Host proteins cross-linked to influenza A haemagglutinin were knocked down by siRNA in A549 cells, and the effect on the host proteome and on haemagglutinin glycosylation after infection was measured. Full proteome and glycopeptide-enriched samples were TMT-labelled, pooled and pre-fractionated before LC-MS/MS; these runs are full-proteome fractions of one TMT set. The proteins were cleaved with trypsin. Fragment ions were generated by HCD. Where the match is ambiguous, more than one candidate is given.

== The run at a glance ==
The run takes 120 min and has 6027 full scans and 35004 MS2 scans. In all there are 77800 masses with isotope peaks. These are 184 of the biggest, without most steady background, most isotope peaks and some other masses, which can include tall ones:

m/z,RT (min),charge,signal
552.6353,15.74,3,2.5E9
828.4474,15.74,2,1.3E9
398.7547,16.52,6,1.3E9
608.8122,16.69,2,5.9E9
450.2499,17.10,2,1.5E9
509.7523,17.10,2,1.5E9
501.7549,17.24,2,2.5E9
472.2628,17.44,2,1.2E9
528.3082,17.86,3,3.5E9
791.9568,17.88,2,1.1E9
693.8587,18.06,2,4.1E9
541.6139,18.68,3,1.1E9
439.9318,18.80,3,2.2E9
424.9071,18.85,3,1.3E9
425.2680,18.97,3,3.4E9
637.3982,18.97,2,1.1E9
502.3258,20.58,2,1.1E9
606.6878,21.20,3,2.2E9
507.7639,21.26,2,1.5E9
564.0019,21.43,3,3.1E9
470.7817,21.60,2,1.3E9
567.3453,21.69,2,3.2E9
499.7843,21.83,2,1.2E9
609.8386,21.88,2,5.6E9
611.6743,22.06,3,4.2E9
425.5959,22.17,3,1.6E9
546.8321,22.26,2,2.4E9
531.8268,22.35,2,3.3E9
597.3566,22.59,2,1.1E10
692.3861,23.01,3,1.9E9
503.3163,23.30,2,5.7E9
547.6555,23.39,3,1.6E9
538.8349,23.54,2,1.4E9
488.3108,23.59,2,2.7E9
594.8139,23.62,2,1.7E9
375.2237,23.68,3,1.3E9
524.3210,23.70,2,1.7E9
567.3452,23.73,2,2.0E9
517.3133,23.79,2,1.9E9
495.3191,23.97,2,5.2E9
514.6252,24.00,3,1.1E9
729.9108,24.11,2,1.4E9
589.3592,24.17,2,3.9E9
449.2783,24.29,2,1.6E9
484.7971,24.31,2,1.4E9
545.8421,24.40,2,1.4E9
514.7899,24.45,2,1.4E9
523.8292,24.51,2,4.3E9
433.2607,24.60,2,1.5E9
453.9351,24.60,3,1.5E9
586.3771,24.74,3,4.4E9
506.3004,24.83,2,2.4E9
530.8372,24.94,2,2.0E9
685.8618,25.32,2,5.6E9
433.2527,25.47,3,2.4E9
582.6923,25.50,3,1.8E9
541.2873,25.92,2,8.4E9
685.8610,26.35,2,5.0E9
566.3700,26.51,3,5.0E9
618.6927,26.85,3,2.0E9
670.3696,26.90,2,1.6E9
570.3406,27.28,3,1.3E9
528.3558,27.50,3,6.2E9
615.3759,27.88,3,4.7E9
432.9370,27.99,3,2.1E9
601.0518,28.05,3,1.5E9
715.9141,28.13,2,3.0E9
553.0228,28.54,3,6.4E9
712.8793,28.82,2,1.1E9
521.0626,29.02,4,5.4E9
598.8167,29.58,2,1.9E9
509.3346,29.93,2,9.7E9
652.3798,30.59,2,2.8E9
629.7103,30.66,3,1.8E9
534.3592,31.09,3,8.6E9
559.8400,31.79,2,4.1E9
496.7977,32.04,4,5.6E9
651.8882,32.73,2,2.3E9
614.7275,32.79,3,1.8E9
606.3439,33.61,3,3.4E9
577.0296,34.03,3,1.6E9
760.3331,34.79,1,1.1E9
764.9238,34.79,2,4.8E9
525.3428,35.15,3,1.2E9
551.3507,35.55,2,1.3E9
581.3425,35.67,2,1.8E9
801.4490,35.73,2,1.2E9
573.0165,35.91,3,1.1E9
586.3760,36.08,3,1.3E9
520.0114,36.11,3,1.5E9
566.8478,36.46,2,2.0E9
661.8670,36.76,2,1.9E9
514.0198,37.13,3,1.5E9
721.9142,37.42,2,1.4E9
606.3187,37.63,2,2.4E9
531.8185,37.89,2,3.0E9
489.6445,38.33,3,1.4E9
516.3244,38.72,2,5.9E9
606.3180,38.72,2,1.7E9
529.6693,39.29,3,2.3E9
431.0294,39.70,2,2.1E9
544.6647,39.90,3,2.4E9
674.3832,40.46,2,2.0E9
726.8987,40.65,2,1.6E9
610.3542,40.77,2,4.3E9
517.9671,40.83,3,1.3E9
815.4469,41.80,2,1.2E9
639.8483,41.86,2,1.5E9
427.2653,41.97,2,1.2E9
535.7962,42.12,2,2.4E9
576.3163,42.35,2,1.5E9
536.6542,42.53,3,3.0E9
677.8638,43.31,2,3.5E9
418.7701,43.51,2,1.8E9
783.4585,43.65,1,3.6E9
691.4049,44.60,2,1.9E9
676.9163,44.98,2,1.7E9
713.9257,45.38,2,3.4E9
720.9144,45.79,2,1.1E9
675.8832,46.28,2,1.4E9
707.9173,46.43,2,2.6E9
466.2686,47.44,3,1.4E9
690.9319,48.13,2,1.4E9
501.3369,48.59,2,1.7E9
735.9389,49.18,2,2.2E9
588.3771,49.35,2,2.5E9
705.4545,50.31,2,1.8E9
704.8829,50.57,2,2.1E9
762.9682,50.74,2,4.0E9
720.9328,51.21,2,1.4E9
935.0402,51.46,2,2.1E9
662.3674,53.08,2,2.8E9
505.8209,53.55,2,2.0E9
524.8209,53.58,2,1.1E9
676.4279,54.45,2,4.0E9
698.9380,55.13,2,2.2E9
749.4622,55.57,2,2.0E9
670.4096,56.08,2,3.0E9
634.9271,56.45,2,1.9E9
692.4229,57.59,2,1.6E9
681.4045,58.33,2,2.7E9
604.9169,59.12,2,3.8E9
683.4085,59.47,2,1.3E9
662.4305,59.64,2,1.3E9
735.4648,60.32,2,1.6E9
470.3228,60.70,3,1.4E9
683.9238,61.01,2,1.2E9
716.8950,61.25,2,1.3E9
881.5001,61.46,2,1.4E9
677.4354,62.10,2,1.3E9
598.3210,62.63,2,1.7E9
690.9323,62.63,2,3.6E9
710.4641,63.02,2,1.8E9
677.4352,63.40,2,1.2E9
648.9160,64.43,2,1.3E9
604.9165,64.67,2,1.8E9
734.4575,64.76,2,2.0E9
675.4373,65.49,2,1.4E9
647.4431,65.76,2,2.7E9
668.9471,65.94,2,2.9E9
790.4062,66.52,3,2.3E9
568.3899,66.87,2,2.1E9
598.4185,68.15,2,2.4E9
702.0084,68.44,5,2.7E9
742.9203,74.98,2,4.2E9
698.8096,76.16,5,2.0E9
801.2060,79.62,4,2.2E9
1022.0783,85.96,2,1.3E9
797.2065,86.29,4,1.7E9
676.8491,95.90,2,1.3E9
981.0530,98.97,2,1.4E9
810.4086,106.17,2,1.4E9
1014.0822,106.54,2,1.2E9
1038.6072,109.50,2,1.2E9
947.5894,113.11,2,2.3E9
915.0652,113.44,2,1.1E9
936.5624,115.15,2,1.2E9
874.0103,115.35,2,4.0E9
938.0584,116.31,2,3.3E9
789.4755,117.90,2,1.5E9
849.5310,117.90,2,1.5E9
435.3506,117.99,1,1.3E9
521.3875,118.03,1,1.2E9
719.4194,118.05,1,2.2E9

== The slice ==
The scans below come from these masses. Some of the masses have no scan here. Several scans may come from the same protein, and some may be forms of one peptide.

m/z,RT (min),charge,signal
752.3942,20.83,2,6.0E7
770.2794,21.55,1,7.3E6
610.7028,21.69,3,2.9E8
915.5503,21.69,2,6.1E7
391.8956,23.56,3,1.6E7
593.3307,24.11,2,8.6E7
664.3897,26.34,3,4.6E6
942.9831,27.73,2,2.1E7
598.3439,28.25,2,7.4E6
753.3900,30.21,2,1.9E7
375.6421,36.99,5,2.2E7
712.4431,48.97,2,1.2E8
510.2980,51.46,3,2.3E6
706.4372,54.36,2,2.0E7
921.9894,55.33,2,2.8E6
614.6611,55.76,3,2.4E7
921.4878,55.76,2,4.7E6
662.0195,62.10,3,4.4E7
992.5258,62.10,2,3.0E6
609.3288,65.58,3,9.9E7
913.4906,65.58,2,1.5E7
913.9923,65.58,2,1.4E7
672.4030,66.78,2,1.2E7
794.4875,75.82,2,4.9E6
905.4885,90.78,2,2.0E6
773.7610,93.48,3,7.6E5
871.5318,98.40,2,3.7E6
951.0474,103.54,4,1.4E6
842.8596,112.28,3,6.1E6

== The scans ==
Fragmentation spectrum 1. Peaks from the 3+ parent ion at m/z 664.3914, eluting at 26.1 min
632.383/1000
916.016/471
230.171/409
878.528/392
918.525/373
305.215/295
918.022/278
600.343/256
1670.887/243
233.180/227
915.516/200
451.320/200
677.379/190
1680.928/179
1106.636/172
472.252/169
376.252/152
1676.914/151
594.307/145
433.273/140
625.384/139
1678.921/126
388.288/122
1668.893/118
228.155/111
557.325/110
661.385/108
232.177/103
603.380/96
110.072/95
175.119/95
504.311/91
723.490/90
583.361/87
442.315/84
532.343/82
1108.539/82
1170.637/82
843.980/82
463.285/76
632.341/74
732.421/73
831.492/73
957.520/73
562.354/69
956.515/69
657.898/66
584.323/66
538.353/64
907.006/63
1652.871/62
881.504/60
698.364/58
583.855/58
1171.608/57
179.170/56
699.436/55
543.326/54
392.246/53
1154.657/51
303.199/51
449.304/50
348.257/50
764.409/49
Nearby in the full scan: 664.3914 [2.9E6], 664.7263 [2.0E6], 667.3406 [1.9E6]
Fragment annotation:
451.320: y1 +K(+304.21)
442.315: y2++ +K(+304.21)
657.898: y6++
376.252: b1 +(+304.21)-A
463.285: b2 +S
562.354: b3 +V
677.379: b4 +D
764.409: b5 +S
1108.539: b8 +TQD
348.257: a1
305.215: intact tag
Sequence: (+304.21)-ASVDSTQDK(+304.21)K(+304.21), probability 90%
From: Ankyrin repeat domain-containing protein 11 (ANKRD11, Q6UB99)

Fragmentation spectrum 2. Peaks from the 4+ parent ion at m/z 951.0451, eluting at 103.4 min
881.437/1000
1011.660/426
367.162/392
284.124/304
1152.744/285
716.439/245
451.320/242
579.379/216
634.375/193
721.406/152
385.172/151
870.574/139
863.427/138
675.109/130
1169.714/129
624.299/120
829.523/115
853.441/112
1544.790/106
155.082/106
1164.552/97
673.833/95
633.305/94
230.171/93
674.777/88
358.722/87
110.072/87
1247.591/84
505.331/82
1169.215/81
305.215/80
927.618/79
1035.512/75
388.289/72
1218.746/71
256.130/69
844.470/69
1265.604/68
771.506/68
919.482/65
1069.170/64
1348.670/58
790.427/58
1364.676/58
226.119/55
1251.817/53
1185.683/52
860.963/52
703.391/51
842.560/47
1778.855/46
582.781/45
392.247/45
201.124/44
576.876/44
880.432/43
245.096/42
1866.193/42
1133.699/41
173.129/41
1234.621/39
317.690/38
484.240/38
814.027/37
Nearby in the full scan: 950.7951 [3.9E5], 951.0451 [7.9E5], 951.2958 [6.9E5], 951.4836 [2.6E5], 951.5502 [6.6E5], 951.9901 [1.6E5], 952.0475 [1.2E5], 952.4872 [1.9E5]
Fragment annotation:
451.320: y1 +K(+304.21)
579.379: y2 +Q
716.439: y3 +H
358.722: y3++
829.523: y4 +L
1152.744: y7 +PLL
576.876: y7++
1251.817: y8 +V
842.560: y9++ +K(+304.21)
927.618: y11++ +GL
1011.660: y13++ +PA
674.777: y13+++
1069.170: y14++ +D
1133.699: y15++ +E
1169.215: y16++ +A
1218.746: y17++ +V
392.247: b1 +(+304.21)-S
505.331: b2 +L
634.375: b3 +E
721.406: b4 +S
881.437: b5 +C(+57.02)
1035.512: b7 +PG
1164.552: b8 +E
1265.604: b9 +T
1364.676: b10 +V
1778.855: b14
703.391: b4-H2O
863.427: b5-H2O
1247.591: b9-H2O
853.441: a5
155.082: internal PG
173.129: internal TV-CO
201.124: internal TV
226.119: internal PAG
284.124: internal PGE
385.172: internal PGET
484.240: internal PGETV
771.506: internal PAGLK(+304.21)
870.574: internal PAGLK(+304.21)V
110.072: immonium H
305.215: intact tag
675.109: y13+++ isotope
1169.714: y16++ isotope
Sequence: (+304.21)-SLESC(+57.02)PGETVVAEDPAGLK(+304.21)VPLLLHQK(+304.21) picked at isotope +1, probability 99%
From: Transcription termination factor 2 (TTF2, Q9UNY4)

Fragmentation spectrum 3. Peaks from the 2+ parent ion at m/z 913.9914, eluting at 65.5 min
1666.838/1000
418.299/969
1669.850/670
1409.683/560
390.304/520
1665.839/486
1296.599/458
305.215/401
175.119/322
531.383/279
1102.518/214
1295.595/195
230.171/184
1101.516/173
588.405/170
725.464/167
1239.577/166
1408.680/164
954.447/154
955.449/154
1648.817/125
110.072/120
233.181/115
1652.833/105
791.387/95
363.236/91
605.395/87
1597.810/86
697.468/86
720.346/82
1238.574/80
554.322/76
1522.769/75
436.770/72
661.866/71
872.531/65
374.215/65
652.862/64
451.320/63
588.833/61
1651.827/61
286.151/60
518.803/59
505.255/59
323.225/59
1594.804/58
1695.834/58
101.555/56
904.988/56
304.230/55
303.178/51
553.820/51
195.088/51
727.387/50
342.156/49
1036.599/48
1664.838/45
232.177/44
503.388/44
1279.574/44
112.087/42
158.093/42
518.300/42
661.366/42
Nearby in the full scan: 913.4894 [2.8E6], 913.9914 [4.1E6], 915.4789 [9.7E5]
Fragment annotation:
175.119: y1 +R
303.178: y2 +Q
374.215: y3 +A
505.255: y4 +M
720.346: y6 +SQ
791.387: y7 +A
954.447: y8 +Y
1101.516: y9 +F
1238.574: y10 +H
1295.595: y11 +G
1408.680: y12 +I
418.299: b1 +(+304.21)-I
531.383: b2 +I
588.405: b3 +G
725.464: b4 +H
872.531: b5 +F
518.300: b6++ +Y
553.820: b7++ +A
661.366: b9++ +SQ
158.093: y1-NH3
286.151: y2-NH3
390.304: a1
503.388: a2
697.468: a4
195.088: internal GH
342.156: internal GHF
110.072: immonium H
112.087: immonium R-NH3
305.215: intact tag
518.803: b6++ isotope
554.322: b7++ isotope
661.866: b9++ isotope
955.449: y8 isotope
1102.518: y9 isotope
1239.577: y10 isotope
1296.599: y11 isotope
1409.683: y12 isotope
Sequence: (+304.21)-IIGHFYASQMAQR picked at isotope +1, probability 99%
From: Insulin-like growth factor 2 mRNA-binding protein 1 (IGF2BP1, Q9NZI8)

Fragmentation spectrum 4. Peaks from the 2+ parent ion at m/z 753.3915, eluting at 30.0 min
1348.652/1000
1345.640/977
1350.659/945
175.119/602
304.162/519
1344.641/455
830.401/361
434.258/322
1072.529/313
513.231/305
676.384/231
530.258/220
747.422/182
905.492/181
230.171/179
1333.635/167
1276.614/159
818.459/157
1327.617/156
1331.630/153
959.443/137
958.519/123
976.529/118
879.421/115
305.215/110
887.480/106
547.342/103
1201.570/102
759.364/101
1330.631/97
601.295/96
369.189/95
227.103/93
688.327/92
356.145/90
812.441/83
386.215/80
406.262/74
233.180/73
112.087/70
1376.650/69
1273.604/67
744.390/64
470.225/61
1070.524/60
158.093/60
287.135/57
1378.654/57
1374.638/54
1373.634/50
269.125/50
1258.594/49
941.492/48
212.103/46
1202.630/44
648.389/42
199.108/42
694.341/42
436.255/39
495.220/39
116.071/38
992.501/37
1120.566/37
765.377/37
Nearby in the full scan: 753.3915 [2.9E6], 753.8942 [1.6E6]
Fragment annotation:
175.119: y1 +R
304.162: y2 +E
530.258: y4 +PE
601.295: y5 +A
688.327: y6 +S
759.364: y7 +A
830.401: y8 +A
959.443: y9 +E
1072.529: y10 +L
434.258: b1 +(+304.21)-E
547.342: b2 +L
676.384: b3 +E
747.422: b4 +A
818.459: b5 +A
905.492: b6 +S
976.529: b7 +A
1202.630: b9 +PE
158.093: y1-NH3
287.135: y2-NH3
513.231: y4-NH3
887.480: b6-H2O
958.519: b7-H2O
406.262: a1
648.389: a3
744.390: p-H2O++
199.108: internal PE-CO
227.103: internal PE
356.145: internal PEE
112.087: immonium R-NH3
305.215: intact tag
Sequence: (+304.21)-ELEAASAPEER, probability 99%
From: Eukaryotic translation initiation factor 4 gamma 3 (EIF4G3, O43432)
Another precursor seems to contribute: (+304.21)-MEEANIQPNR (2+, m/z 753.39): y3 386.215, b3 694.341, b4 765.377, y7 812.441, b5 879.421, b6 992.501, y9 1070.524, b7 1120.566

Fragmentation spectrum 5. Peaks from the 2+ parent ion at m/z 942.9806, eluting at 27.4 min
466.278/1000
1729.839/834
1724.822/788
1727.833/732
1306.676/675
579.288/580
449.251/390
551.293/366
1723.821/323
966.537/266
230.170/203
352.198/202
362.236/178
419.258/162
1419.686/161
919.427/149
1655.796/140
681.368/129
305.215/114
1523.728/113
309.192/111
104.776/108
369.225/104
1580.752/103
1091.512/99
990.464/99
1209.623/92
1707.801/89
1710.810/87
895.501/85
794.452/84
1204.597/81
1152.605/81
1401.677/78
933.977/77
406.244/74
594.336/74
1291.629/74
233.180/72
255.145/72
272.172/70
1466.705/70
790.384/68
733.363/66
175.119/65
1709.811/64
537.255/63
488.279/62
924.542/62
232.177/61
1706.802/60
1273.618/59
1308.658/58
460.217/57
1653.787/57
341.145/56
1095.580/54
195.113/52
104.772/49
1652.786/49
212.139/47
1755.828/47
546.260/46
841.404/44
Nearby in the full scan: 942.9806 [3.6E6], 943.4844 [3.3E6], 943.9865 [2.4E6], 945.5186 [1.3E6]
Fragment annotation:
175.119: y1 +R
272.172: y2 +P
369.225: y3 +P
466.278: y4 +P
594.336: y5 +Q
681.368: y6 +S
794.452: y7 +L
895.501: y8 +T
966.537: y9 +A
1095.580: y10 +E
1152.605: y11 +G
1209.623: y12 +G
1306.676: y13 +P
1466.705: y14 +C(+57.02)
1523.728: y15 +G
362.236: b1 +(+304.21)-G
419.258: b2 +G
579.288: b3 +C(+57.02)
733.363: b5 +PG
790.384: b6 +G
919.427: b7 +E
990.464: b8 +A
1091.512: b9 +T
1204.597: b10 +L
1291.629: b11 +S
1419.686: b12 +Q
255.145: y2-NH3
352.198: y3-NH3
449.251: y4-NH3
1273.618: b11-H2O
1401.677: b12-H2O
551.293: a3
933.977: p-H2O++
195.113: internal PP
341.145: internal PGGE
305.215: intact tag
Sequence: (+304.21)-GGC(+57.02)PGGEATLSQPPPR, probability 99%
From: Transcription factor BTF3 (BTF3, P20290)

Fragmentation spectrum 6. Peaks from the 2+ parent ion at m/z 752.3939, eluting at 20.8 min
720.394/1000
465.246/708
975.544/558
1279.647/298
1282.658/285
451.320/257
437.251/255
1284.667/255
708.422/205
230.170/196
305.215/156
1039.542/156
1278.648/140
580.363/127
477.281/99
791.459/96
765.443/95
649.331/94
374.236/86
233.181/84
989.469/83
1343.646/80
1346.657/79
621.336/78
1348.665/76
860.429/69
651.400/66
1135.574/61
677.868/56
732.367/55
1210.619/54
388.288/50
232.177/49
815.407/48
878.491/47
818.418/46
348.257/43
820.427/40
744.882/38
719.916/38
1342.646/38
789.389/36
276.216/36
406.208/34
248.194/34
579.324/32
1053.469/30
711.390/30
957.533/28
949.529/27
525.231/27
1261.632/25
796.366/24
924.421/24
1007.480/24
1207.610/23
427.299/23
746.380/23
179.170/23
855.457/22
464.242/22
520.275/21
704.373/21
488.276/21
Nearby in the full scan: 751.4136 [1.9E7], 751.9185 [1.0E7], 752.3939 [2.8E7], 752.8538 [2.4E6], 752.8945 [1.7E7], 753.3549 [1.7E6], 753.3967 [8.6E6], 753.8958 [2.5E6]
Fragment annotation:
451.320: y1 +K(+304.21)
580.363: y2 +E
651.400: y3 +A
708.422: y4 +G
855.457: y5 +M(+15.99)
1039.542: y7 +PS
520.275: y7++
465.246: b1 +(+304.21)-C(+57.02)
649.331: b3 +PS
796.366: b4 +M(+15.99)
924.421: b6 +GA
1053.469: b7 +E
791.459: y5-CH4SO
878.491: y6-CH4SO
975.544: y7-CH4SO
488.276: y7-CH4SO++
732.367: b4-CH4SO
789.389: b5-CH4SO
860.429: b6-CH4SO
989.469: b7-CH4SO
437.251: a1
621.336: a3
720.394: p-CH4SO++
305.215: intact tag
Sequence: (+304.21)-C(+57.02)PSM(+15.99)GAEK(+304.21), probability 99%
From: Glycylpeptide N-tetradecanoyltransferase 1 (NMT1, P30419)

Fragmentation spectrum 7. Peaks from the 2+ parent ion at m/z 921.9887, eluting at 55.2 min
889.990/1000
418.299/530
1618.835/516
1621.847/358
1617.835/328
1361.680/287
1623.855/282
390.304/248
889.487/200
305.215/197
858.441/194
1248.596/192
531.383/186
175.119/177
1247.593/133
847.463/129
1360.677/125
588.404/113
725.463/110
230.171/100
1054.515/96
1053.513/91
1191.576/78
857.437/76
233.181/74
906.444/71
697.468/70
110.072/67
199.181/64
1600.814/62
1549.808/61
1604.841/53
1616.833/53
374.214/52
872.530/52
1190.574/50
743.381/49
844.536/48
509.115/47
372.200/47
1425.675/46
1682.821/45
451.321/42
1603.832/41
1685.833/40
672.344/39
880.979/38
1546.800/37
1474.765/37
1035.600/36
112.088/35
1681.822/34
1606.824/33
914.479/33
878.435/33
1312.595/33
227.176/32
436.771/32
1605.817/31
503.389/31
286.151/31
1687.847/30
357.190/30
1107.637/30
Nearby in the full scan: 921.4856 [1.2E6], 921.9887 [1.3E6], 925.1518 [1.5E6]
Fragment annotation:
175.119: y1 +R
374.214: y3 +AQ
418.299: b1 +(+304.21)-I
531.383: b2 +I
588.404: b3 +G
725.463: b4 +H
872.530: b5 +F
1035.600: b6 +Y
286.151: y2-NH3
357.190: y3-NH3
672.344: y6-CH4SO
743.381: y7-CH4SO
906.444: y8-CH4SO
1053.513: y9-CH4SO
1190.574: y10-CH4SO
1247.593: y11-CH4SO
1360.677: y12-CH4SO
390.304: a1
503.389: a2
697.468: a4
844.536: a5
889.487: p-CH4SO++
110.072: immonium H
112.088: immonium R-NH3
305.215: intact tag
889.990: p-CH4SO++ isotope
1054.515: y9-CH4SO isotope
1191.576: y10-CH4SO isotope
1248.596: y11-CH4SO isotope
1361.680: y12-CH4SO isotope
Sequence: (+304.21)-IIGHFYASQM(+15.99)AQR picked at isotope +1, probability 95%
From: Insulin-like growth factor 2 mRNA-binding protein 1 (IGF2BP1, Q9NZI8)

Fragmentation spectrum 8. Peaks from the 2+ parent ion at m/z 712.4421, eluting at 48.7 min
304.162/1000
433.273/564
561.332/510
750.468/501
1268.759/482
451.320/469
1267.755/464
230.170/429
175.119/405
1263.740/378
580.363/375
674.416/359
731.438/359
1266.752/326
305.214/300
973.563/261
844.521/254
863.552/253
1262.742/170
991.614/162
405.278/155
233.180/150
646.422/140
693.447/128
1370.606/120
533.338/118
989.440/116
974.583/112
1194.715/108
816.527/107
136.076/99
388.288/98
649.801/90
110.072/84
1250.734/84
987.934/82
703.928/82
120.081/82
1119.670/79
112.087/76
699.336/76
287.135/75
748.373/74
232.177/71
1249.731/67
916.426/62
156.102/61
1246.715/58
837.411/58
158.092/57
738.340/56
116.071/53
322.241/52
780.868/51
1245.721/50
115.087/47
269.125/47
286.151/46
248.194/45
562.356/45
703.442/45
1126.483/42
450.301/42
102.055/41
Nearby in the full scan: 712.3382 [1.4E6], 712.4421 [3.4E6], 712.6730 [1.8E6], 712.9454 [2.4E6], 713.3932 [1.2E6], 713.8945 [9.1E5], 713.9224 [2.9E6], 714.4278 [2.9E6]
Fragment annotation:
451.320: y1 +K(+304.21)
580.363: y2 +E
693.447: y3 +I
750.468: y4 +G
863.552: y5 +L
991.614: y6 +Q
433.273: b1 +(+304.21)-Q
561.332: b2 +Q
674.416: b3 +L
731.438: b4 +G
844.521: b5 +I
973.563: b6 +E
562.356: y2-H2O
974.583: y6-NH3
405.278: a1
533.338: a2
646.422: a3
816.527: a5
703.442: p-H2O++
703.928: p-NH3++
102.055: immonium E
305.214: intact tag
Sequence: (+304.21)-QQLGIEK(+304.21), probability 50%; or (+304.21)-QQLGLEK(+304.21), probability 50%
From: Large ribosomal subunit protein mL44 (MRPL44, Q9H9J2) (or a close relative)

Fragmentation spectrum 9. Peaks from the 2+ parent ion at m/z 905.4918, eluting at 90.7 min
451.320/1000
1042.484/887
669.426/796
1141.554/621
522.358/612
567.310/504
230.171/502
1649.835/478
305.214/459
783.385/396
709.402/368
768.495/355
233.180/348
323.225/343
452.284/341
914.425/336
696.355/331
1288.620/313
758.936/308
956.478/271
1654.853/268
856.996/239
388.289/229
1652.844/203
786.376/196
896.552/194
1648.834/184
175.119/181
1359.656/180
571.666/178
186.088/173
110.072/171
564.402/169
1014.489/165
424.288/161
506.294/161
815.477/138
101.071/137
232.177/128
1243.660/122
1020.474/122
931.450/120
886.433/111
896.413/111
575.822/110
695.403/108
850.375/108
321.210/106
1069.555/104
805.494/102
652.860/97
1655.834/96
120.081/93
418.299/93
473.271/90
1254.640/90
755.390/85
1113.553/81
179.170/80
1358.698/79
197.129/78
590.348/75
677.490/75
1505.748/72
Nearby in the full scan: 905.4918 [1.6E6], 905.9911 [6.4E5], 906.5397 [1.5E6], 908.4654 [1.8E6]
Fragment annotation:
451.320: y1 +K(+304.21)
522.358: y2 +A
669.426: y3 +F
768.495: y4 +V
896.552: y5 +Q
1243.660: y8 +ESM
1358.698: y9 +D
452.284: b1 +(+304.21)-F
567.310: b2 +D
696.355: b3 +E
783.385: b4 +S
914.425: b5 +M
1042.484: b6 +Q
1141.554: b7 +V
1288.620: b8 +F
1359.656: b9 +A
896.413: b5-H2O
424.288: a1
755.390: a4
886.433: a5
1014.489: a6
1113.553: a7
101.071: immonium Q
120.081: immonium F
305.214: intact tag
Sequence: (+304.21)-FDESMQVFAK(+304.21), probability 99%
From: Vam6/Vps39-like protein (VPS39, Q96JC1)

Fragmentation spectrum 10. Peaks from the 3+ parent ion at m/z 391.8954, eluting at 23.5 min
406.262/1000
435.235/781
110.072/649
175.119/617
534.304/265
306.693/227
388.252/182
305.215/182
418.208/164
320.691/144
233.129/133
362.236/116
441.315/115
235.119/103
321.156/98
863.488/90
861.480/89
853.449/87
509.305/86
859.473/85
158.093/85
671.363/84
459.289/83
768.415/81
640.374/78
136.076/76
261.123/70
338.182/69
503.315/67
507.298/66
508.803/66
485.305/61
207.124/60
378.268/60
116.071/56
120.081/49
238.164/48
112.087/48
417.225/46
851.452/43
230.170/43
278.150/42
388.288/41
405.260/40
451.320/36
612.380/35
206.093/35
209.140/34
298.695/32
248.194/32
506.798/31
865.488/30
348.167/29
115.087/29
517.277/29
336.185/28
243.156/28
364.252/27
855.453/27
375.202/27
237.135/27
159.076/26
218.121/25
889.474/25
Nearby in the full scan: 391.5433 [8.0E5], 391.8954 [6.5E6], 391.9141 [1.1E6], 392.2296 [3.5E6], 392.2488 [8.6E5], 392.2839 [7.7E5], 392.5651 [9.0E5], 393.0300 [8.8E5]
Fragment annotation:
175.119: y1 +R
338.182: y2 +Y
435.235: y3 +P
218.121: y3++
534.304: y4 +V
671.363: y5 +H
336.185: y5++
768.415: y6 +P
406.262: b1 +(+304.21)-T
503.315: b2 +P
640.374: b3 +H
320.691: b3++
158.093: y1-NH3
321.156: y2-NH3
417.225: y3-H2O
418.208: y3-NH3
517.277: y4-NH3
485.305: b2-H2O
378.268: a1
612.380: a3
207.124: internal PH-CO
209.140: internal HV-CO
233.129: internal PY-CO
235.119: internal PH
237.135: internal HV
261.123: internal PY
110.072: immonium H
112.087: immonium R-NH3
136.076: immonium Y
305.215: intact tag
Sequence: (+304.21)-TPHVPYR, probability 99%
From: Kinesin-like protein KIF11 (KIF11, P52732)

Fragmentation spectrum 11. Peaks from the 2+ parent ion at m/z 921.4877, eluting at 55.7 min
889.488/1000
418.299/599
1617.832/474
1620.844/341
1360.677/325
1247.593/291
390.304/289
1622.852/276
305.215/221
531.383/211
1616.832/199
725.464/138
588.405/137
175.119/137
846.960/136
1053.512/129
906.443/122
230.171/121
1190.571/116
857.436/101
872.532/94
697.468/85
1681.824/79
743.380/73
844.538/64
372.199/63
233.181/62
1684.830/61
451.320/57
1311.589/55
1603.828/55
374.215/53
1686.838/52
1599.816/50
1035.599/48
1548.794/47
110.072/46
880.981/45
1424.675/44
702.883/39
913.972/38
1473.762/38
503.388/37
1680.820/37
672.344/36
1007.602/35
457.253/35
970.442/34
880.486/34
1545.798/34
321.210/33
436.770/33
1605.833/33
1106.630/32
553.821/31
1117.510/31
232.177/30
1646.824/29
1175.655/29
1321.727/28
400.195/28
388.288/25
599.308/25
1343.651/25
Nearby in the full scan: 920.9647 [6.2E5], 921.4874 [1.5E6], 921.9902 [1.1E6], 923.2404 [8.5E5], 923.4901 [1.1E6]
Fragment annotation:
175.119: y1 +R
374.215: y3 +AQ
970.442: y8
1117.510: y9 +F
1311.589: y11 +GH
1424.675: y12 +I
418.299: b1 +(+304.21)-I
531.383: b2 +I
588.405: b3 +G
725.464: b4 +H
872.532: b5 +F
1035.599: b6 +Y
1106.630: b7 +A
553.821: b7++
1321.727: b9 +SQ
457.253: y4-CH4SO
672.344: y6-CH4SO
743.380: y7-CH4SO
906.443: y8-CH4SO
1053.512: y9-CH4SO
1190.571: y10-CH4SO
1247.593: y11-CH4SO
1360.677: y12-CH4SO
1175.655: b8-H2O
390.304: a1
503.388: a2
697.468: a4
844.538: a5
1007.602: a6
889.488: p-CH4SO++
110.072: immonium H
305.215: intact tag
Sequence: (+304.21)-IIGHFYASQM(+15.99)AQR, probability 99%
From: Insulin-like growth factor 2 mRNA-binding protein 1 (IGF2BP1, Q9NZI8)

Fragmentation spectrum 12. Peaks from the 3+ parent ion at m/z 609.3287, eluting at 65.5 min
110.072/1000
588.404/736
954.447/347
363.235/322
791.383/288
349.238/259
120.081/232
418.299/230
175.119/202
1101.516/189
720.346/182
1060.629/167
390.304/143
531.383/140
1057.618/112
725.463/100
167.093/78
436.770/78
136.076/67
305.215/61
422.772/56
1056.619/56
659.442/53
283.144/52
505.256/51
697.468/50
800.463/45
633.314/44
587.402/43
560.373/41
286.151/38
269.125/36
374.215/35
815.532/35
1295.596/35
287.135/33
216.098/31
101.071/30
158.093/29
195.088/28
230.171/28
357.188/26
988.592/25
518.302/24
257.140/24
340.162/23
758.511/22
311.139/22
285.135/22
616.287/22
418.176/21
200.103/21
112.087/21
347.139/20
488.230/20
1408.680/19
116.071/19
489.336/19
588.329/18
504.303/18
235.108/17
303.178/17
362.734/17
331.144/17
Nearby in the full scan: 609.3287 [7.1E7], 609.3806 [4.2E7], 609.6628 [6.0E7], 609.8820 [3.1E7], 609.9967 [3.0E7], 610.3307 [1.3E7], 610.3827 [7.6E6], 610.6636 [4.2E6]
Relative to scan 11, the neutral mass is about 16.00 Da lighter. The peaks in common include that scan's b1, b2, b3, b4, y1 and y3. Moved by the same mass: scan 11's y8 to 954.447, y9 to 1101.516, y11 to 1295.596, y12 to 1408.680.
Fragment annotation:
175.119: y1 +R
303.178: y2 +Q
374.215: y3 +A
505.256: y4 +M
633.314: y5 +Q
720.346: y6 +S
791.383: y7 +A
954.447: y8 +Y
1101.516: y9 +F
1295.596: y11 +GH
1408.680: y12 +I
418.299: b1 +(+304.21)-I
531.383: b2 +I
588.404: b3 +G
725.463: b4 +H
363.235: b4++
436.770: b5++ +F
518.302: b6++ +Y
158.093: y1-NH3
286.151: y2-NH3
357.188: y3-NH3
488.230: y4-NH3
616.287: y5-NH3
588.329: b8-H2O++
390.304: a1
697.468: a4
167.093: internal GH-CO
195.088: internal GH
200.103: internal AQ
216.098: internal SQ
235.108: internal YA
257.140: internal HF-CO
269.125: internal ASQ-H2O
283.144: internal FY-CO
285.135: internal HF
287.135: internal ASQ
311.139: internal FY
331.144: internal QMA
347.139: internal SQM
418.176: internal ASQM
101.071: immonium Q
110.072: immonium H
112.087: immonium R-NH3
120.081: immonium F
136.076: immonium Y
305.215: intact tag
Sequence: (+304.21)-IIGHFYASQMAQR, probability 99%
From: Insulin-like growth factor 2 mRNA-binding protein 1 (IGF2BP1, Q9NZI8)

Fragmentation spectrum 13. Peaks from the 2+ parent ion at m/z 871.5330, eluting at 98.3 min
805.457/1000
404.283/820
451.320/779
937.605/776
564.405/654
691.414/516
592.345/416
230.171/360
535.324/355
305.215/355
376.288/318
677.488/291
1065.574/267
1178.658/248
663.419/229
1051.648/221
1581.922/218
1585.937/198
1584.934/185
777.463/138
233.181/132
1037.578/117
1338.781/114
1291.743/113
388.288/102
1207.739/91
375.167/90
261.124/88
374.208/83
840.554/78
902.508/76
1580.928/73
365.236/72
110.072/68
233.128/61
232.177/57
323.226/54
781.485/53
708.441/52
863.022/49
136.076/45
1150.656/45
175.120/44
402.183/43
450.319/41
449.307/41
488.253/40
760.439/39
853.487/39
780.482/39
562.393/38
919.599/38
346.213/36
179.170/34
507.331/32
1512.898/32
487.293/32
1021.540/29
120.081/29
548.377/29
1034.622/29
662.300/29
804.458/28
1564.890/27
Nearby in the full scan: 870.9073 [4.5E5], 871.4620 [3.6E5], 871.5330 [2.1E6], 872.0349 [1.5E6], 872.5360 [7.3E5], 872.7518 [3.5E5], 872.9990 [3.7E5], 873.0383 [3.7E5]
Fragment annotation:
451.320: y1 +K(+304.21)
564.405: y2 +L
677.488: y3 +I
840.554: y4 +Y
937.605: y5 +P
1051.648: y6 +N
1207.739: y8 +GV
1338.781: y9 +M
404.283: b1 +(+304.21)-V
535.324: b2 +M
592.345: b3 +G
691.414: b4 +V
805.457: b5 +N
902.508: b6 +P
1065.574: b7 +Y
1178.658: b8 +I
1291.743: b9 +L
1034.622: y6-NH3
376.288: a1
507.331: a2
663.419: a4
777.463: a5
1037.578: a7
1150.656: a8
863.022: p-NH3++
233.128: internal PY-CO
261.124: internal PY
374.208: internal PYI
375.167: internal NPY
402.183: internal MGVN
487.293: internal PYIL
488.253: internal NPYI
136.076: immonium Y
305.215: intact tag
Sequence: (+304.21)-VMGVNPYILK(+304.21), probability 99%
From: Ubiquinol-cytochrome c reductase complex assembly factor 1 (UQCC1, Q9NVA1)

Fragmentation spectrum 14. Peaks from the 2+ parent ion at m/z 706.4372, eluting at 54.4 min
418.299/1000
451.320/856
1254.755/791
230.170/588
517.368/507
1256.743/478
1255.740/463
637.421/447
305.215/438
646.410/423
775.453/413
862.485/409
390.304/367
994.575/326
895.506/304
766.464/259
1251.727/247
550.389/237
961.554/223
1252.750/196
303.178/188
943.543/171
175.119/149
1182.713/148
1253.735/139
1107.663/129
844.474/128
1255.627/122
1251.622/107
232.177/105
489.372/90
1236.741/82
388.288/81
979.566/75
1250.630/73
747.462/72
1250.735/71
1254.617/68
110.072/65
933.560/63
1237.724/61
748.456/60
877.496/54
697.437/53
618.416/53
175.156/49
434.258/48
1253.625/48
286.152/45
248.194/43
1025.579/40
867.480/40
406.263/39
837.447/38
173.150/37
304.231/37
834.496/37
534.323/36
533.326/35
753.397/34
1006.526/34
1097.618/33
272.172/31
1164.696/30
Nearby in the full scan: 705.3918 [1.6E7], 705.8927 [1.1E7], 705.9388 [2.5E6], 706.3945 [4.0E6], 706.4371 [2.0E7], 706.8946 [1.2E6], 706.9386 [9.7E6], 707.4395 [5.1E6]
Fragment annotation:
451.320: y1 +K(+304.21)
550.389: y2 +V
637.421: y3 +S
766.464: y4 +E
895.506: y5 +E
994.575: y6 +V
418.299: b1 +(+304.21)-L
517.368: b2 +V
646.410: b3 +E
775.453: b4 +E
862.485: b5 +S
961.554: b6 +V
748.456: y4-H2O
877.496: y5-H2O
844.474: b5-H2O
943.543: b6-H2O
390.304: a1
489.372: a2
618.416: a3
747.462: a4
933.560: a6
697.437: p-H2O++
305.215: intact tag
Sequence: (+304.21)-LVEESVK(+304.21), probability 99%
From: Kinesin-like protein KIF11 (KIF11, P52732)

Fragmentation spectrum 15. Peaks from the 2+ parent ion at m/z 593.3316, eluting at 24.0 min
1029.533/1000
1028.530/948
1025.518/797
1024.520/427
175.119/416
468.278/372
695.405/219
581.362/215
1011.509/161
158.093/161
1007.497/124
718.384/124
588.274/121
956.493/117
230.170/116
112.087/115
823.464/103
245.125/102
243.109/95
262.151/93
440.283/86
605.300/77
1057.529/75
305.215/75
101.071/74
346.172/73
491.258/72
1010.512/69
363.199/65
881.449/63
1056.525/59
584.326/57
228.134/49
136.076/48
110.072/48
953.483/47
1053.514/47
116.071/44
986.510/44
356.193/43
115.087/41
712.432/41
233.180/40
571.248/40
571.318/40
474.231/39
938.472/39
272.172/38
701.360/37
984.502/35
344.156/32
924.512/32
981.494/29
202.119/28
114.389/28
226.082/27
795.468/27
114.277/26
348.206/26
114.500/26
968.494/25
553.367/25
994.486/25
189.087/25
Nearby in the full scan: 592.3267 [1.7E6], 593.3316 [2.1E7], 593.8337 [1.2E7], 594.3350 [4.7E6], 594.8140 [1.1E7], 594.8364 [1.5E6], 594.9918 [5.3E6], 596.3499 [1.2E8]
Fragment annotation:
175.119: y1 +R
262.151: y2 +S
363.199: y3 +T
491.258: y4 +Q
605.300: y5 +N
718.384: y6 +L
468.278: b1 +(+304.21)-Y
581.362: b2 +L
695.405: b3 +N
823.464: b4 +Q
924.512: b5 +T
158.093: y1-NH3
245.125: y2-NH3
346.172: y3-NH3
474.231: y4-NH3
588.274: y5-NH3
701.360: y6-NH3
440.283: a1
553.367: a2
795.468: a4
584.326: p-H2O++
344.156: internal NQT
356.193: internal LNQ
101.071: immonium Q
112.087: immonium R-NH3
136.076: immonium Y
305.215: intact tag
Sequence: (+304.21)-YLNQTSR, probability 99%
From: Squalene synthase (FDFT1, P37268)

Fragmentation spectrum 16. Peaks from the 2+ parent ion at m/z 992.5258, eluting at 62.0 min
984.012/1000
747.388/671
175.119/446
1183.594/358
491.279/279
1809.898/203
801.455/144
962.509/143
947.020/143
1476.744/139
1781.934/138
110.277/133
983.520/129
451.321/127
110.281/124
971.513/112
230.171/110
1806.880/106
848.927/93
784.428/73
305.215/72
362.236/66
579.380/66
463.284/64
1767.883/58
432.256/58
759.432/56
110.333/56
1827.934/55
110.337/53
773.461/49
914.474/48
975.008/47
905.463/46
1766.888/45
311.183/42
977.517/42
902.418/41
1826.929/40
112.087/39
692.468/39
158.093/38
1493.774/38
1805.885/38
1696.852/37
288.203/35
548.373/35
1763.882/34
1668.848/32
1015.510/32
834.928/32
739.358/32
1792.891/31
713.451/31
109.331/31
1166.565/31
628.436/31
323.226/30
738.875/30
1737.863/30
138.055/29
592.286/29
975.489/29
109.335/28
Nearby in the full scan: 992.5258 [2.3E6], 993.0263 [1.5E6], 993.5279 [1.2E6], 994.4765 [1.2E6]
Fragment annotation:
175.119: y1 +R
288.203: y2 +I
432.256: y4 +GS
592.286: y5 +C(+57.02)
739.358: y6 +F
902.418: y7 +Y
1015.510: y8 +L
1183.594: y10 +PA
1493.774: y13 +PGR
747.388: y13++
362.236: b1 +(+304.21)-G
491.279: b2 +E
801.455: b5 +PGR
1696.852: b13
848.927: b13++
905.463: b14++ +I
158.093: y1-NH3
1166.565: y10-NH3
1476.744: y13-NH3
738.875: y13-NH3++
784.428: b5-NH3
1792.891: b14-NH3
463.284: a2
773.461: a5
1668.848: a13
983.520: p-H2O++
984.012: p-NH3++
311.183: internal PGR
112.087: immonium R-NH3
305.215: intact tag
Sequence: (+304.21)-GEPGRPALYFC(+57.02)GSIR, probability 99%
From: 5-hydroxymethyl-dUMP N-hydrolase (DNPH1, O43598)

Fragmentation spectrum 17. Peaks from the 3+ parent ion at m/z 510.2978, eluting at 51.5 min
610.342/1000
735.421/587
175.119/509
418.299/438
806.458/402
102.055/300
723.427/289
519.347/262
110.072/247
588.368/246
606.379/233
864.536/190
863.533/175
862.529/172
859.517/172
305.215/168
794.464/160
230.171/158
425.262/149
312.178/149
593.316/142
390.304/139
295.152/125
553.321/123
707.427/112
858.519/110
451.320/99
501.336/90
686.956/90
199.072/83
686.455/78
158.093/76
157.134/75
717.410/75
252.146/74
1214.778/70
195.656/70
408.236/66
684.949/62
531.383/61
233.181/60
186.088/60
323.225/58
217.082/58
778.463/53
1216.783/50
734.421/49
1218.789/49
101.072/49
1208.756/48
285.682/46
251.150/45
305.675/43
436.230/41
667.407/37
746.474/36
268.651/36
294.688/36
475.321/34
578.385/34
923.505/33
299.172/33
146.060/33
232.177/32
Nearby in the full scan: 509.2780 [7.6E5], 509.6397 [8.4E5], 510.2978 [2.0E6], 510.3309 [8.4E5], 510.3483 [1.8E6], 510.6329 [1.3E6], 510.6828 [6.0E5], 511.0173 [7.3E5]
Fragment annotation:
175.119: y1 +R
312.178: y2 +H
425.262: y3 +L
553.321: y4 +Q
610.342: y5 +G
305.675: y5++
723.427: y6 +I
794.464: y7 +A
923.505: y8 +E
418.299: b1 +(+304.21)-I
519.347: b2 +T
606.379: b3 +S
735.421: b4 +E
806.458: b5 +A
158.093: y1-NH3
295.152: y2-NH3
408.236: y3-NH3
268.651: y4-NH3++
593.316: y5-NH3
501.336: b2-H2O
588.368: b3-H2O
717.410: b4-H2O
390.304: a1
578.385: a3
707.427: a4
778.463: a5
186.088: internal GQ
199.072: internal SE-H2O
217.082: internal SE
251.150: internal LH
299.172: internal IGQ
436.230: internal GQLH
101.072: immonium Q
102.055: immonium E
110.072: immonium H
305.215: intact tag
Sequence: (+304.21)-ITSEAIGQLHR, probability 99%
From: Transcription termination factor 2 (TTF2, Q9UNY4)

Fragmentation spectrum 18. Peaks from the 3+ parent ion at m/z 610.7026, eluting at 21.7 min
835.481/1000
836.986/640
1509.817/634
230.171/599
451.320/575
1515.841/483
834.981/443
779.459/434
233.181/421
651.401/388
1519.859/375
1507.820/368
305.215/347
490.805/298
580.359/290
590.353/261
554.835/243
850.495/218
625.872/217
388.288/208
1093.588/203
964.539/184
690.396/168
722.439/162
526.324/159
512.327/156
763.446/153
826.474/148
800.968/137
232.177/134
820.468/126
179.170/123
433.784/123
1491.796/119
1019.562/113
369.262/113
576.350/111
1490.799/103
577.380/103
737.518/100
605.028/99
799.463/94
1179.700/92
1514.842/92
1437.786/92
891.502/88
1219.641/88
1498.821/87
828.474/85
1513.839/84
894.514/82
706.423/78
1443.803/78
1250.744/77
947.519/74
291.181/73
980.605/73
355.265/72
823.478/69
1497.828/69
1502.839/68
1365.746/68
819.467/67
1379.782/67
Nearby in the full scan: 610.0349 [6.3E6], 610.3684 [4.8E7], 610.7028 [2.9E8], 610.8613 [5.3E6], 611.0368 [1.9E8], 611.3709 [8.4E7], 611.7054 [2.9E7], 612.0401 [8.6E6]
Fragment annotation:
451.320: y1 +K(+304.21)
580.359: y2 +E
651.401: y3 +A
722.439: y4 +A
779.459: y5 +G
850.495: y6 +A
964.539: y7 +N
1093.588: y8 +E
737.518: b1 +(+304.21)-K(+304.21)
369.262: b1++
433.784: b2++ +E
980.605: b3 +N
490.805: b3++
526.324: b4++ +A
554.835: b5++ +G
1179.700: b6 +A
590.353: b6++
1250.744: b7 +A
625.872: b7++
1379.782: b8 +E
690.396: b8++
947.519: y7-NH3
605.028: p-NH3+++
305.215: intact tag
Sequence: (+304.21)-K(+304.21)ENAGAAEK(+304.21), probability 99%
From: Insulin-like growth factor 2 mRNA-binding protein 1 (IGF2BP1, Q9NZI8) (or a close relative)

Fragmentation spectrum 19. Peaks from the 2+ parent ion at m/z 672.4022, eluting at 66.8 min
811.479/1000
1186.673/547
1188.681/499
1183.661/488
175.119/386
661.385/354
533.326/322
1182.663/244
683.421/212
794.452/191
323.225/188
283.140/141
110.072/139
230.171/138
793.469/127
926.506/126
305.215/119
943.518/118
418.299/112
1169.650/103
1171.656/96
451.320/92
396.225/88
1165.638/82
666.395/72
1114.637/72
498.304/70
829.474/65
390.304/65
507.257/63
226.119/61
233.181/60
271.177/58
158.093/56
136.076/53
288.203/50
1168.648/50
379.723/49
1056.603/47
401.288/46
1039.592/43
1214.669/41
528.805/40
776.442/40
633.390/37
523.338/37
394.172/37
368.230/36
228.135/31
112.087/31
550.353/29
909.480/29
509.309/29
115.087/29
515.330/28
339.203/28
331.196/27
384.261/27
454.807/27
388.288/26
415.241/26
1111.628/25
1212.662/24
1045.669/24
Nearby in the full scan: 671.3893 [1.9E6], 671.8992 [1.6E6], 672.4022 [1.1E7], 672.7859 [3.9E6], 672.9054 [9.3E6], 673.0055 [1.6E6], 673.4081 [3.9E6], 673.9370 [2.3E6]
Fragment annotation:
175.119: y1 +R
288.203: y2 +L
401.288: y3 +L
515.330: y4 +N
683.421: y6 +PA
811.479: y7 +Q
926.506: y8 +D
418.299: b1 +(+304.21)-L
533.326: b2 +D
661.385: b3 +Q
829.474: b5 +PA
943.518: b6 +N
1056.603: b7 +L
158.093: y1-NH3
271.177: y2-NH3
384.261: y3-NH3
498.304: y4-NH3
666.395: y6-NH3
794.452: y7-NH3
909.480: y8-NH3
390.304: a1
633.390: a3
226.119: internal QP
228.135: internal NL
283.140: internal PAN
396.225: internal PANL
509.309: internal PANLL
112.087: immonium R-NH3
305.215: intact tag
Sequence: (+304.21)-LDQPANLLR, probability 99%
From: Eukaryotic translation initiation factor 4 gamma 3 (EIF4G3, O43432)

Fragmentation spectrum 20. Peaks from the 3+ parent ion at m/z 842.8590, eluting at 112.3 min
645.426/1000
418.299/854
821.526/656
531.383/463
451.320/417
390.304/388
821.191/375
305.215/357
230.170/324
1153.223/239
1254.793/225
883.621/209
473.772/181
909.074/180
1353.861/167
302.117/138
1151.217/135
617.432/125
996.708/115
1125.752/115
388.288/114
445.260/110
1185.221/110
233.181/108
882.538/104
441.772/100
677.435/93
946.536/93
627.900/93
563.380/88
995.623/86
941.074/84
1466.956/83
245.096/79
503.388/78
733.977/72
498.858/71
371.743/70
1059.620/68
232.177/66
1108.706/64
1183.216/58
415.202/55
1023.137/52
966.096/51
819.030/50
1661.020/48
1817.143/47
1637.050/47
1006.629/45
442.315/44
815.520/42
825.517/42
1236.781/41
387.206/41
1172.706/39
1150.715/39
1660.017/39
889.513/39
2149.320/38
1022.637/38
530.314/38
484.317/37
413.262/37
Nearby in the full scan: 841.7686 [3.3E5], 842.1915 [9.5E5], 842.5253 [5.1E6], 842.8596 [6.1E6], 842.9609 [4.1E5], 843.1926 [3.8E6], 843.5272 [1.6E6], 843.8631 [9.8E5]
Fragment annotation:
451.320: y1 +K(+304.21)
883.621: y2 +K(+304.21)
442.315: y2++
996.708: y3 +L
498.858: y3++
1125.752: y4 +E
563.380: y4++
1254.793: y5 +E
627.900: y5++
1353.861: y6 +V
677.435: y6++
1466.956: y7 +L
733.977: y7++
1637.050: y9 +GL
819.030: y9++
941.074: y11++ +PM(+15.99)
418.299: b1 +(+304.21)-I
531.383: b2 +I
645.426: b3 +N
889.513: b5 +PM(+15.99)
946.536: b6 +G
1059.620: b7 +L
1172.706: b8 +L
1236.781: y5-H2O
1817.143: y11-CH4SO
909.074: y11-CH4SO++
825.517: b5-CH4SO
882.538: b6-CH4SO
995.623: b7-CH4SO
1108.706: b8-CH4SO
390.304: a1
503.388: a2
617.432: a3
821.191: p-CH4SO+++
245.096: internal PM(+15.99)
302.117: internal PM(+15.99)G
415.202: internal PM(+15.99)GL
305.215: intact tag
821.526: p-CH4SO+++ isotope
Sequence: (+304.21)-IINPM(+15.99)GLLVEELK(+304.21)K(+304.21) picked at isotope +1, probability 99%
From: Large ribosomal subunit protein mL44 (MRPL44, Q9H9J2)

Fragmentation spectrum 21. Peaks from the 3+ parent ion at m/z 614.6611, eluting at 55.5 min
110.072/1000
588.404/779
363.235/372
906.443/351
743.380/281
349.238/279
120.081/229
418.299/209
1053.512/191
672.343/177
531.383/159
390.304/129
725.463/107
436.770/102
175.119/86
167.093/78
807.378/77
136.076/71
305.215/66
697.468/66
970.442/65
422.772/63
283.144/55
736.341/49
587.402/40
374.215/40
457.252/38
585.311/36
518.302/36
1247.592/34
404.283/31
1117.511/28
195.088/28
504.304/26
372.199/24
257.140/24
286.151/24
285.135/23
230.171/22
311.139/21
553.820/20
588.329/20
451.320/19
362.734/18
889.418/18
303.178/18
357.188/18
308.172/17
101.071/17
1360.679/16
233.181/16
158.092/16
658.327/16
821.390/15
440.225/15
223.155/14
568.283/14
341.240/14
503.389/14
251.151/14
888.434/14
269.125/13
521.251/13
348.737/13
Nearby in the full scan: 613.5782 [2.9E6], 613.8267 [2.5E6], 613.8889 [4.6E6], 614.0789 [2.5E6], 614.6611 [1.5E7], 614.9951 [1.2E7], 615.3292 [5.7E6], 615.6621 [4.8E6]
Same neutral mass as scan 11, in a different charge state and at about the same time. Recurring here: scan 11's b2, b3, b4, b7++, y1, y3, y8 and y9.
Fragment annotation:
175.119: y1 +R
303.178: y2 +Q
374.215: y3 +A
521.251: y4 +M(+15.99)
736.341: y6 +SQ
807.378: y7 +A
970.442: y8 +Y
1117.511: y9 +F
418.299: b1 +(+304.21)-I
531.383: b2 +I
588.404: b3 +G
725.463: b4 +H
363.235: b4++
436.770: b5++ +F
518.302: b6++ +Y
553.820: b7++ +A
158.092: y1-NH3
286.151: y2-NH3
357.188: y3-NH3
457.252: y4-CH4SO
585.311: y5-CH4SO
672.343: y6-CH4SO
743.380: y7-CH4SO
906.443: y8-CH4SO
1053.512: y9-CH4SO
1247.592: y11-CH4SO
1360.679: y12-CH4SO
588.329: b8-H2O++
390.304: a1
503.389: a2
697.468: a4
167.093: internal GH-CO
195.088: internal GH
257.140: internal HF-CO
283.144: internal FY-CO
285.135: internal HF
308.172: internal IGH
311.139: internal FY
101.071: immonium Q
110.072: immonium H
120.081: immonium F
136.076: immonium Y
305.215: intact tag
Sequence: (+304.21)-IIGHFYASQM(+15.99)AQR, probability 99%
From: Insulin-like growth factor 2 mRNA-binding protein 1 (IGF2BP1, Q9NZI8)

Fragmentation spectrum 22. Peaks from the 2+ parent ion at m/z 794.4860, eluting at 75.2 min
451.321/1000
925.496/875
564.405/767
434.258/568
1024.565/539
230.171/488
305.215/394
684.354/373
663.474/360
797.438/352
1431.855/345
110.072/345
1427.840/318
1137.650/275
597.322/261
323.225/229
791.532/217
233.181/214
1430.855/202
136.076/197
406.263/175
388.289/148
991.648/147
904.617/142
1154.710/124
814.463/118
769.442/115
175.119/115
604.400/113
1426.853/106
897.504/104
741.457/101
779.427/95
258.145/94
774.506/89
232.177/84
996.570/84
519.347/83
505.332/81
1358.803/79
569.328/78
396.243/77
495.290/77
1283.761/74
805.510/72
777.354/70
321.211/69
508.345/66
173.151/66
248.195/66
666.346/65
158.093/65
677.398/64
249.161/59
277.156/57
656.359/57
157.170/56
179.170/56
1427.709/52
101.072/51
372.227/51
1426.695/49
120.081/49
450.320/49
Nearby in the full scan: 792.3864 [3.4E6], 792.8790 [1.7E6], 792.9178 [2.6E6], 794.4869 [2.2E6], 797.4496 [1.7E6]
Fragment annotation:
451.321: y1 +K(+304.21)
564.405: y2 +L
663.474: y3 +V
791.532: y4 +Q
904.617: y5 +L
991.648: y6 +S
1154.710: y7 +Y
434.258: b1 +(+304.21)-E
597.322: b2 +Y
684.354: b3 +S
797.438: b4 +L
925.496: b5 +Q
1024.565: b6 +V
1137.650: b7 +L
774.506: y4-NH3
666.346: b3-H2O
779.427: b4-H2O
406.263: a1
569.328: a2
656.359: a3
769.442: a4
897.504: a5
996.570: a6
101.072: immonium Q
136.076: immonium Y
305.215: intact tag
Sequence: (+304.21)-EYSLQVLK(+304.21), probability 99%
From: Serine hydroxymethyltransferase, mitochondrial (SHMT2, P34897)

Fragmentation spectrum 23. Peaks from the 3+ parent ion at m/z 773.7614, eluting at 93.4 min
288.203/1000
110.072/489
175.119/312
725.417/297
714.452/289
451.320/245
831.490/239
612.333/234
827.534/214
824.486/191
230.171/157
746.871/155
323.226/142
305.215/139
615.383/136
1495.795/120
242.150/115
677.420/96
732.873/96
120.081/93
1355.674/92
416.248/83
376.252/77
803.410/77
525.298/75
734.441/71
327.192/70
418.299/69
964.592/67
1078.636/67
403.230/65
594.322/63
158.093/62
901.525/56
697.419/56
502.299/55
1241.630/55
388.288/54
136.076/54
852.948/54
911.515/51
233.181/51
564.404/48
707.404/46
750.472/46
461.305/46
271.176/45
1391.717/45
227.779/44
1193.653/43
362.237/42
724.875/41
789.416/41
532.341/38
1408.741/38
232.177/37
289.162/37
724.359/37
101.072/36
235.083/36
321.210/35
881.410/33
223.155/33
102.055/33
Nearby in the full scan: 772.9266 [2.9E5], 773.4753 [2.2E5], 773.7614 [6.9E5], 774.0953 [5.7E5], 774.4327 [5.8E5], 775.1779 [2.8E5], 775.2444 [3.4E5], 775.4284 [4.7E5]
Fragment annotation:
175.119: y1 +R
288.203: y2 +L
403.230: y3 +D
502.299: y4 +V
615.383: y5 +L
714.452: y6 +V
827.534: y7 +L
964.592: y8 +H
1078.636: y9 +N
1193.653: y10 +D
1408.741: y13 +GGT
1495.795: y14 +S
362.237: b1 +(+304.21)-G
525.298: b2 +Y
612.333: b3 +S
725.417: b4 +L
824.486: b5 +V
911.515: b6 +S
1241.630: b10
1355.674: b11 +N
746.871: b12++ +H
803.410: b13++ +L
852.948: b14++ +V
158.093: y1-NH3
271.176: y2-NH3
697.419: y6-NH3
1391.717: y13-NH3
789.416: y15-NH3++
594.322: b3-H2O
707.404: b4-H2O
110.072: immonium H
136.076: immonium Y
305.215: intact tag
Sequence: (+304.21)-GYSLVSGGTDNHLVLVDLR, probability 99%
From: Serine hydroxymethyltransferase, mitochondrial (SHMT2, P34897)

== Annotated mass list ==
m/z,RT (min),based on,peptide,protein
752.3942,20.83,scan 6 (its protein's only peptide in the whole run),(+304.21)-C(+57.02)PSM(+15.99)GAEK(+304.21),NMT1 (rests on one peptide)
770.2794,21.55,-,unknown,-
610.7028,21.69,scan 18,(+304.21)-K(+304.21)ENAGAAEK(+304.21),IGF2BP1 (or a close relative)
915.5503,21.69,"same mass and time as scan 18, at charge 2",(+304.21)-K(+304.21)ENAGAAEK(+304.21),IGF2BP1 (or a close relative)
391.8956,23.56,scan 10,(+304.21)-TPHVPYR,KIF11
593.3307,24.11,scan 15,(+304.21)-YLNQTSR,FDFT1
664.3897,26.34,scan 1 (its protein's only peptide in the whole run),(+304.21)-ASVDSTQDK(+304.21)K(+304.21),ANKRD11 (rests on one peptide)
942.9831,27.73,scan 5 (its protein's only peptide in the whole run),(+304.21)-GGC(+57.02)PGGEATLSQPPPR,BTF3 (rests on one peptide)
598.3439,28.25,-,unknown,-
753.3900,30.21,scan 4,(+304.21)-ELEAASAPEER,EIF4G3
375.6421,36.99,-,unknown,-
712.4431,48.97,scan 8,(+304.21)-QQLGIEK(+304.21) (I or L uncertain),MRPL44 (or a close relative)
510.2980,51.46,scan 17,(+304.21)-ITSEAIGQLHR,TTF2
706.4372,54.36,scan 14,(+304.21)-LVEESVK(+304.21),KIF11
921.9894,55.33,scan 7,(+304.21)-IIGHFYASQM(+15.99)AQR picked at isotope +1,IGF2BP1
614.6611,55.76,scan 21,(+304.21)-IIGHFYASQM(+15.99)AQR,IGF2BP1
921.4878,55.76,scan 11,(+304.21)-IIGHFYASQM(+15.99)AQR,IGF2BP1
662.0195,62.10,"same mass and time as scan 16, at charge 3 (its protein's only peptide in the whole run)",(+304.21)-GEPGRPALYFC(+57.02)GSIR,DNPH1 (rests on one peptide)
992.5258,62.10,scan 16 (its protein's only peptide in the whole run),(+304.21)-GEPGRPALYFC(+57.02)GSIR,DNPH1 (rests on one peptide)
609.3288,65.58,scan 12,(+304.21)-IIGHFYASQMAQR,IGF2BP1
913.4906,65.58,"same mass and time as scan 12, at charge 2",(+304.21)-IIGHFYASQMAQR,IGF2BP1
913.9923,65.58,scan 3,(+304.21)-IIGHFYASQMAQR picked at isotope +1,IGF2BP1
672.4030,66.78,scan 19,(+304.21)-LDQPANLLR,EIF4G3
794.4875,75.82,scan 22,(+304.21)-EYSLQVLK(+304.21),SHMT2
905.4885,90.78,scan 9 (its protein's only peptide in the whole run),(+304.21)-FDESMQVFAK(+304.21),VPS39 (rests on one peptide)
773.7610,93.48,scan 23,(+304.21)-GYSLVSGGTDNHLVLVDLR,SHMT2
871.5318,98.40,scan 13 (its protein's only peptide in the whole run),(+304.21)-VMGVNPYILK(+304.21),UQCC1 (rests on one peptide)
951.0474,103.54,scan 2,(+304.21)-SLESC(+57.02)PGETVVAEDPAGLK(+304.21)VPLLLHQK(+304.21) picked at isotope +1,TTF2
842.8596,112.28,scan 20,(+304.21)-IINPM(+15.99)GLLVEELK(+304.21)K(+304.21) picked at isotope +1,MRPL44

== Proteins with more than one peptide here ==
- Scans 2 and 17: 2 peptides of Transcription termination factor 2 (TTF2, Q9UNY4). These scans cover residues 538-575 of its 1162 residues.
- Scans 3, 7, 11, 12, 18 and 21: 2 peptides of Insulin-like growth factor 2 mRNA-binding protein 1 (IGF2BP1, Q9NZI8). These scans cover residues 234-242 and 539-551 of its 577 residues. 1 of the peptides could also come from a close relative.
- Scans 4 and 19: 2 peptides of Eukaryotic translation initiation factor 4 gamma 3 (EIF4G3, O43432). These scans cover residues 861-871 and 1521-1529 of its 1585 residues.
- Scans 8 and 20: 2 peptides of Large ribosomal subunit protein mL44 (MRPL44, Q9H9J2). These scans cover residues 106-112 and 234-247 of its 332 residues. 1 of the peptides could also come from a close relative.
- Scans 10 and 14: 2 peptides of Kinesin-like protein KIF11 (KIF11, P52732). These scans cover residues 306-312 and 793-799 of its 1056 residues.
- Scans 22 and 23: 2 peptides of Serine hydroxymethyltransferase, mitochondrial (SHMT2, P34897). These scans cover residues 349-356 and 369-387 of its 504 residues.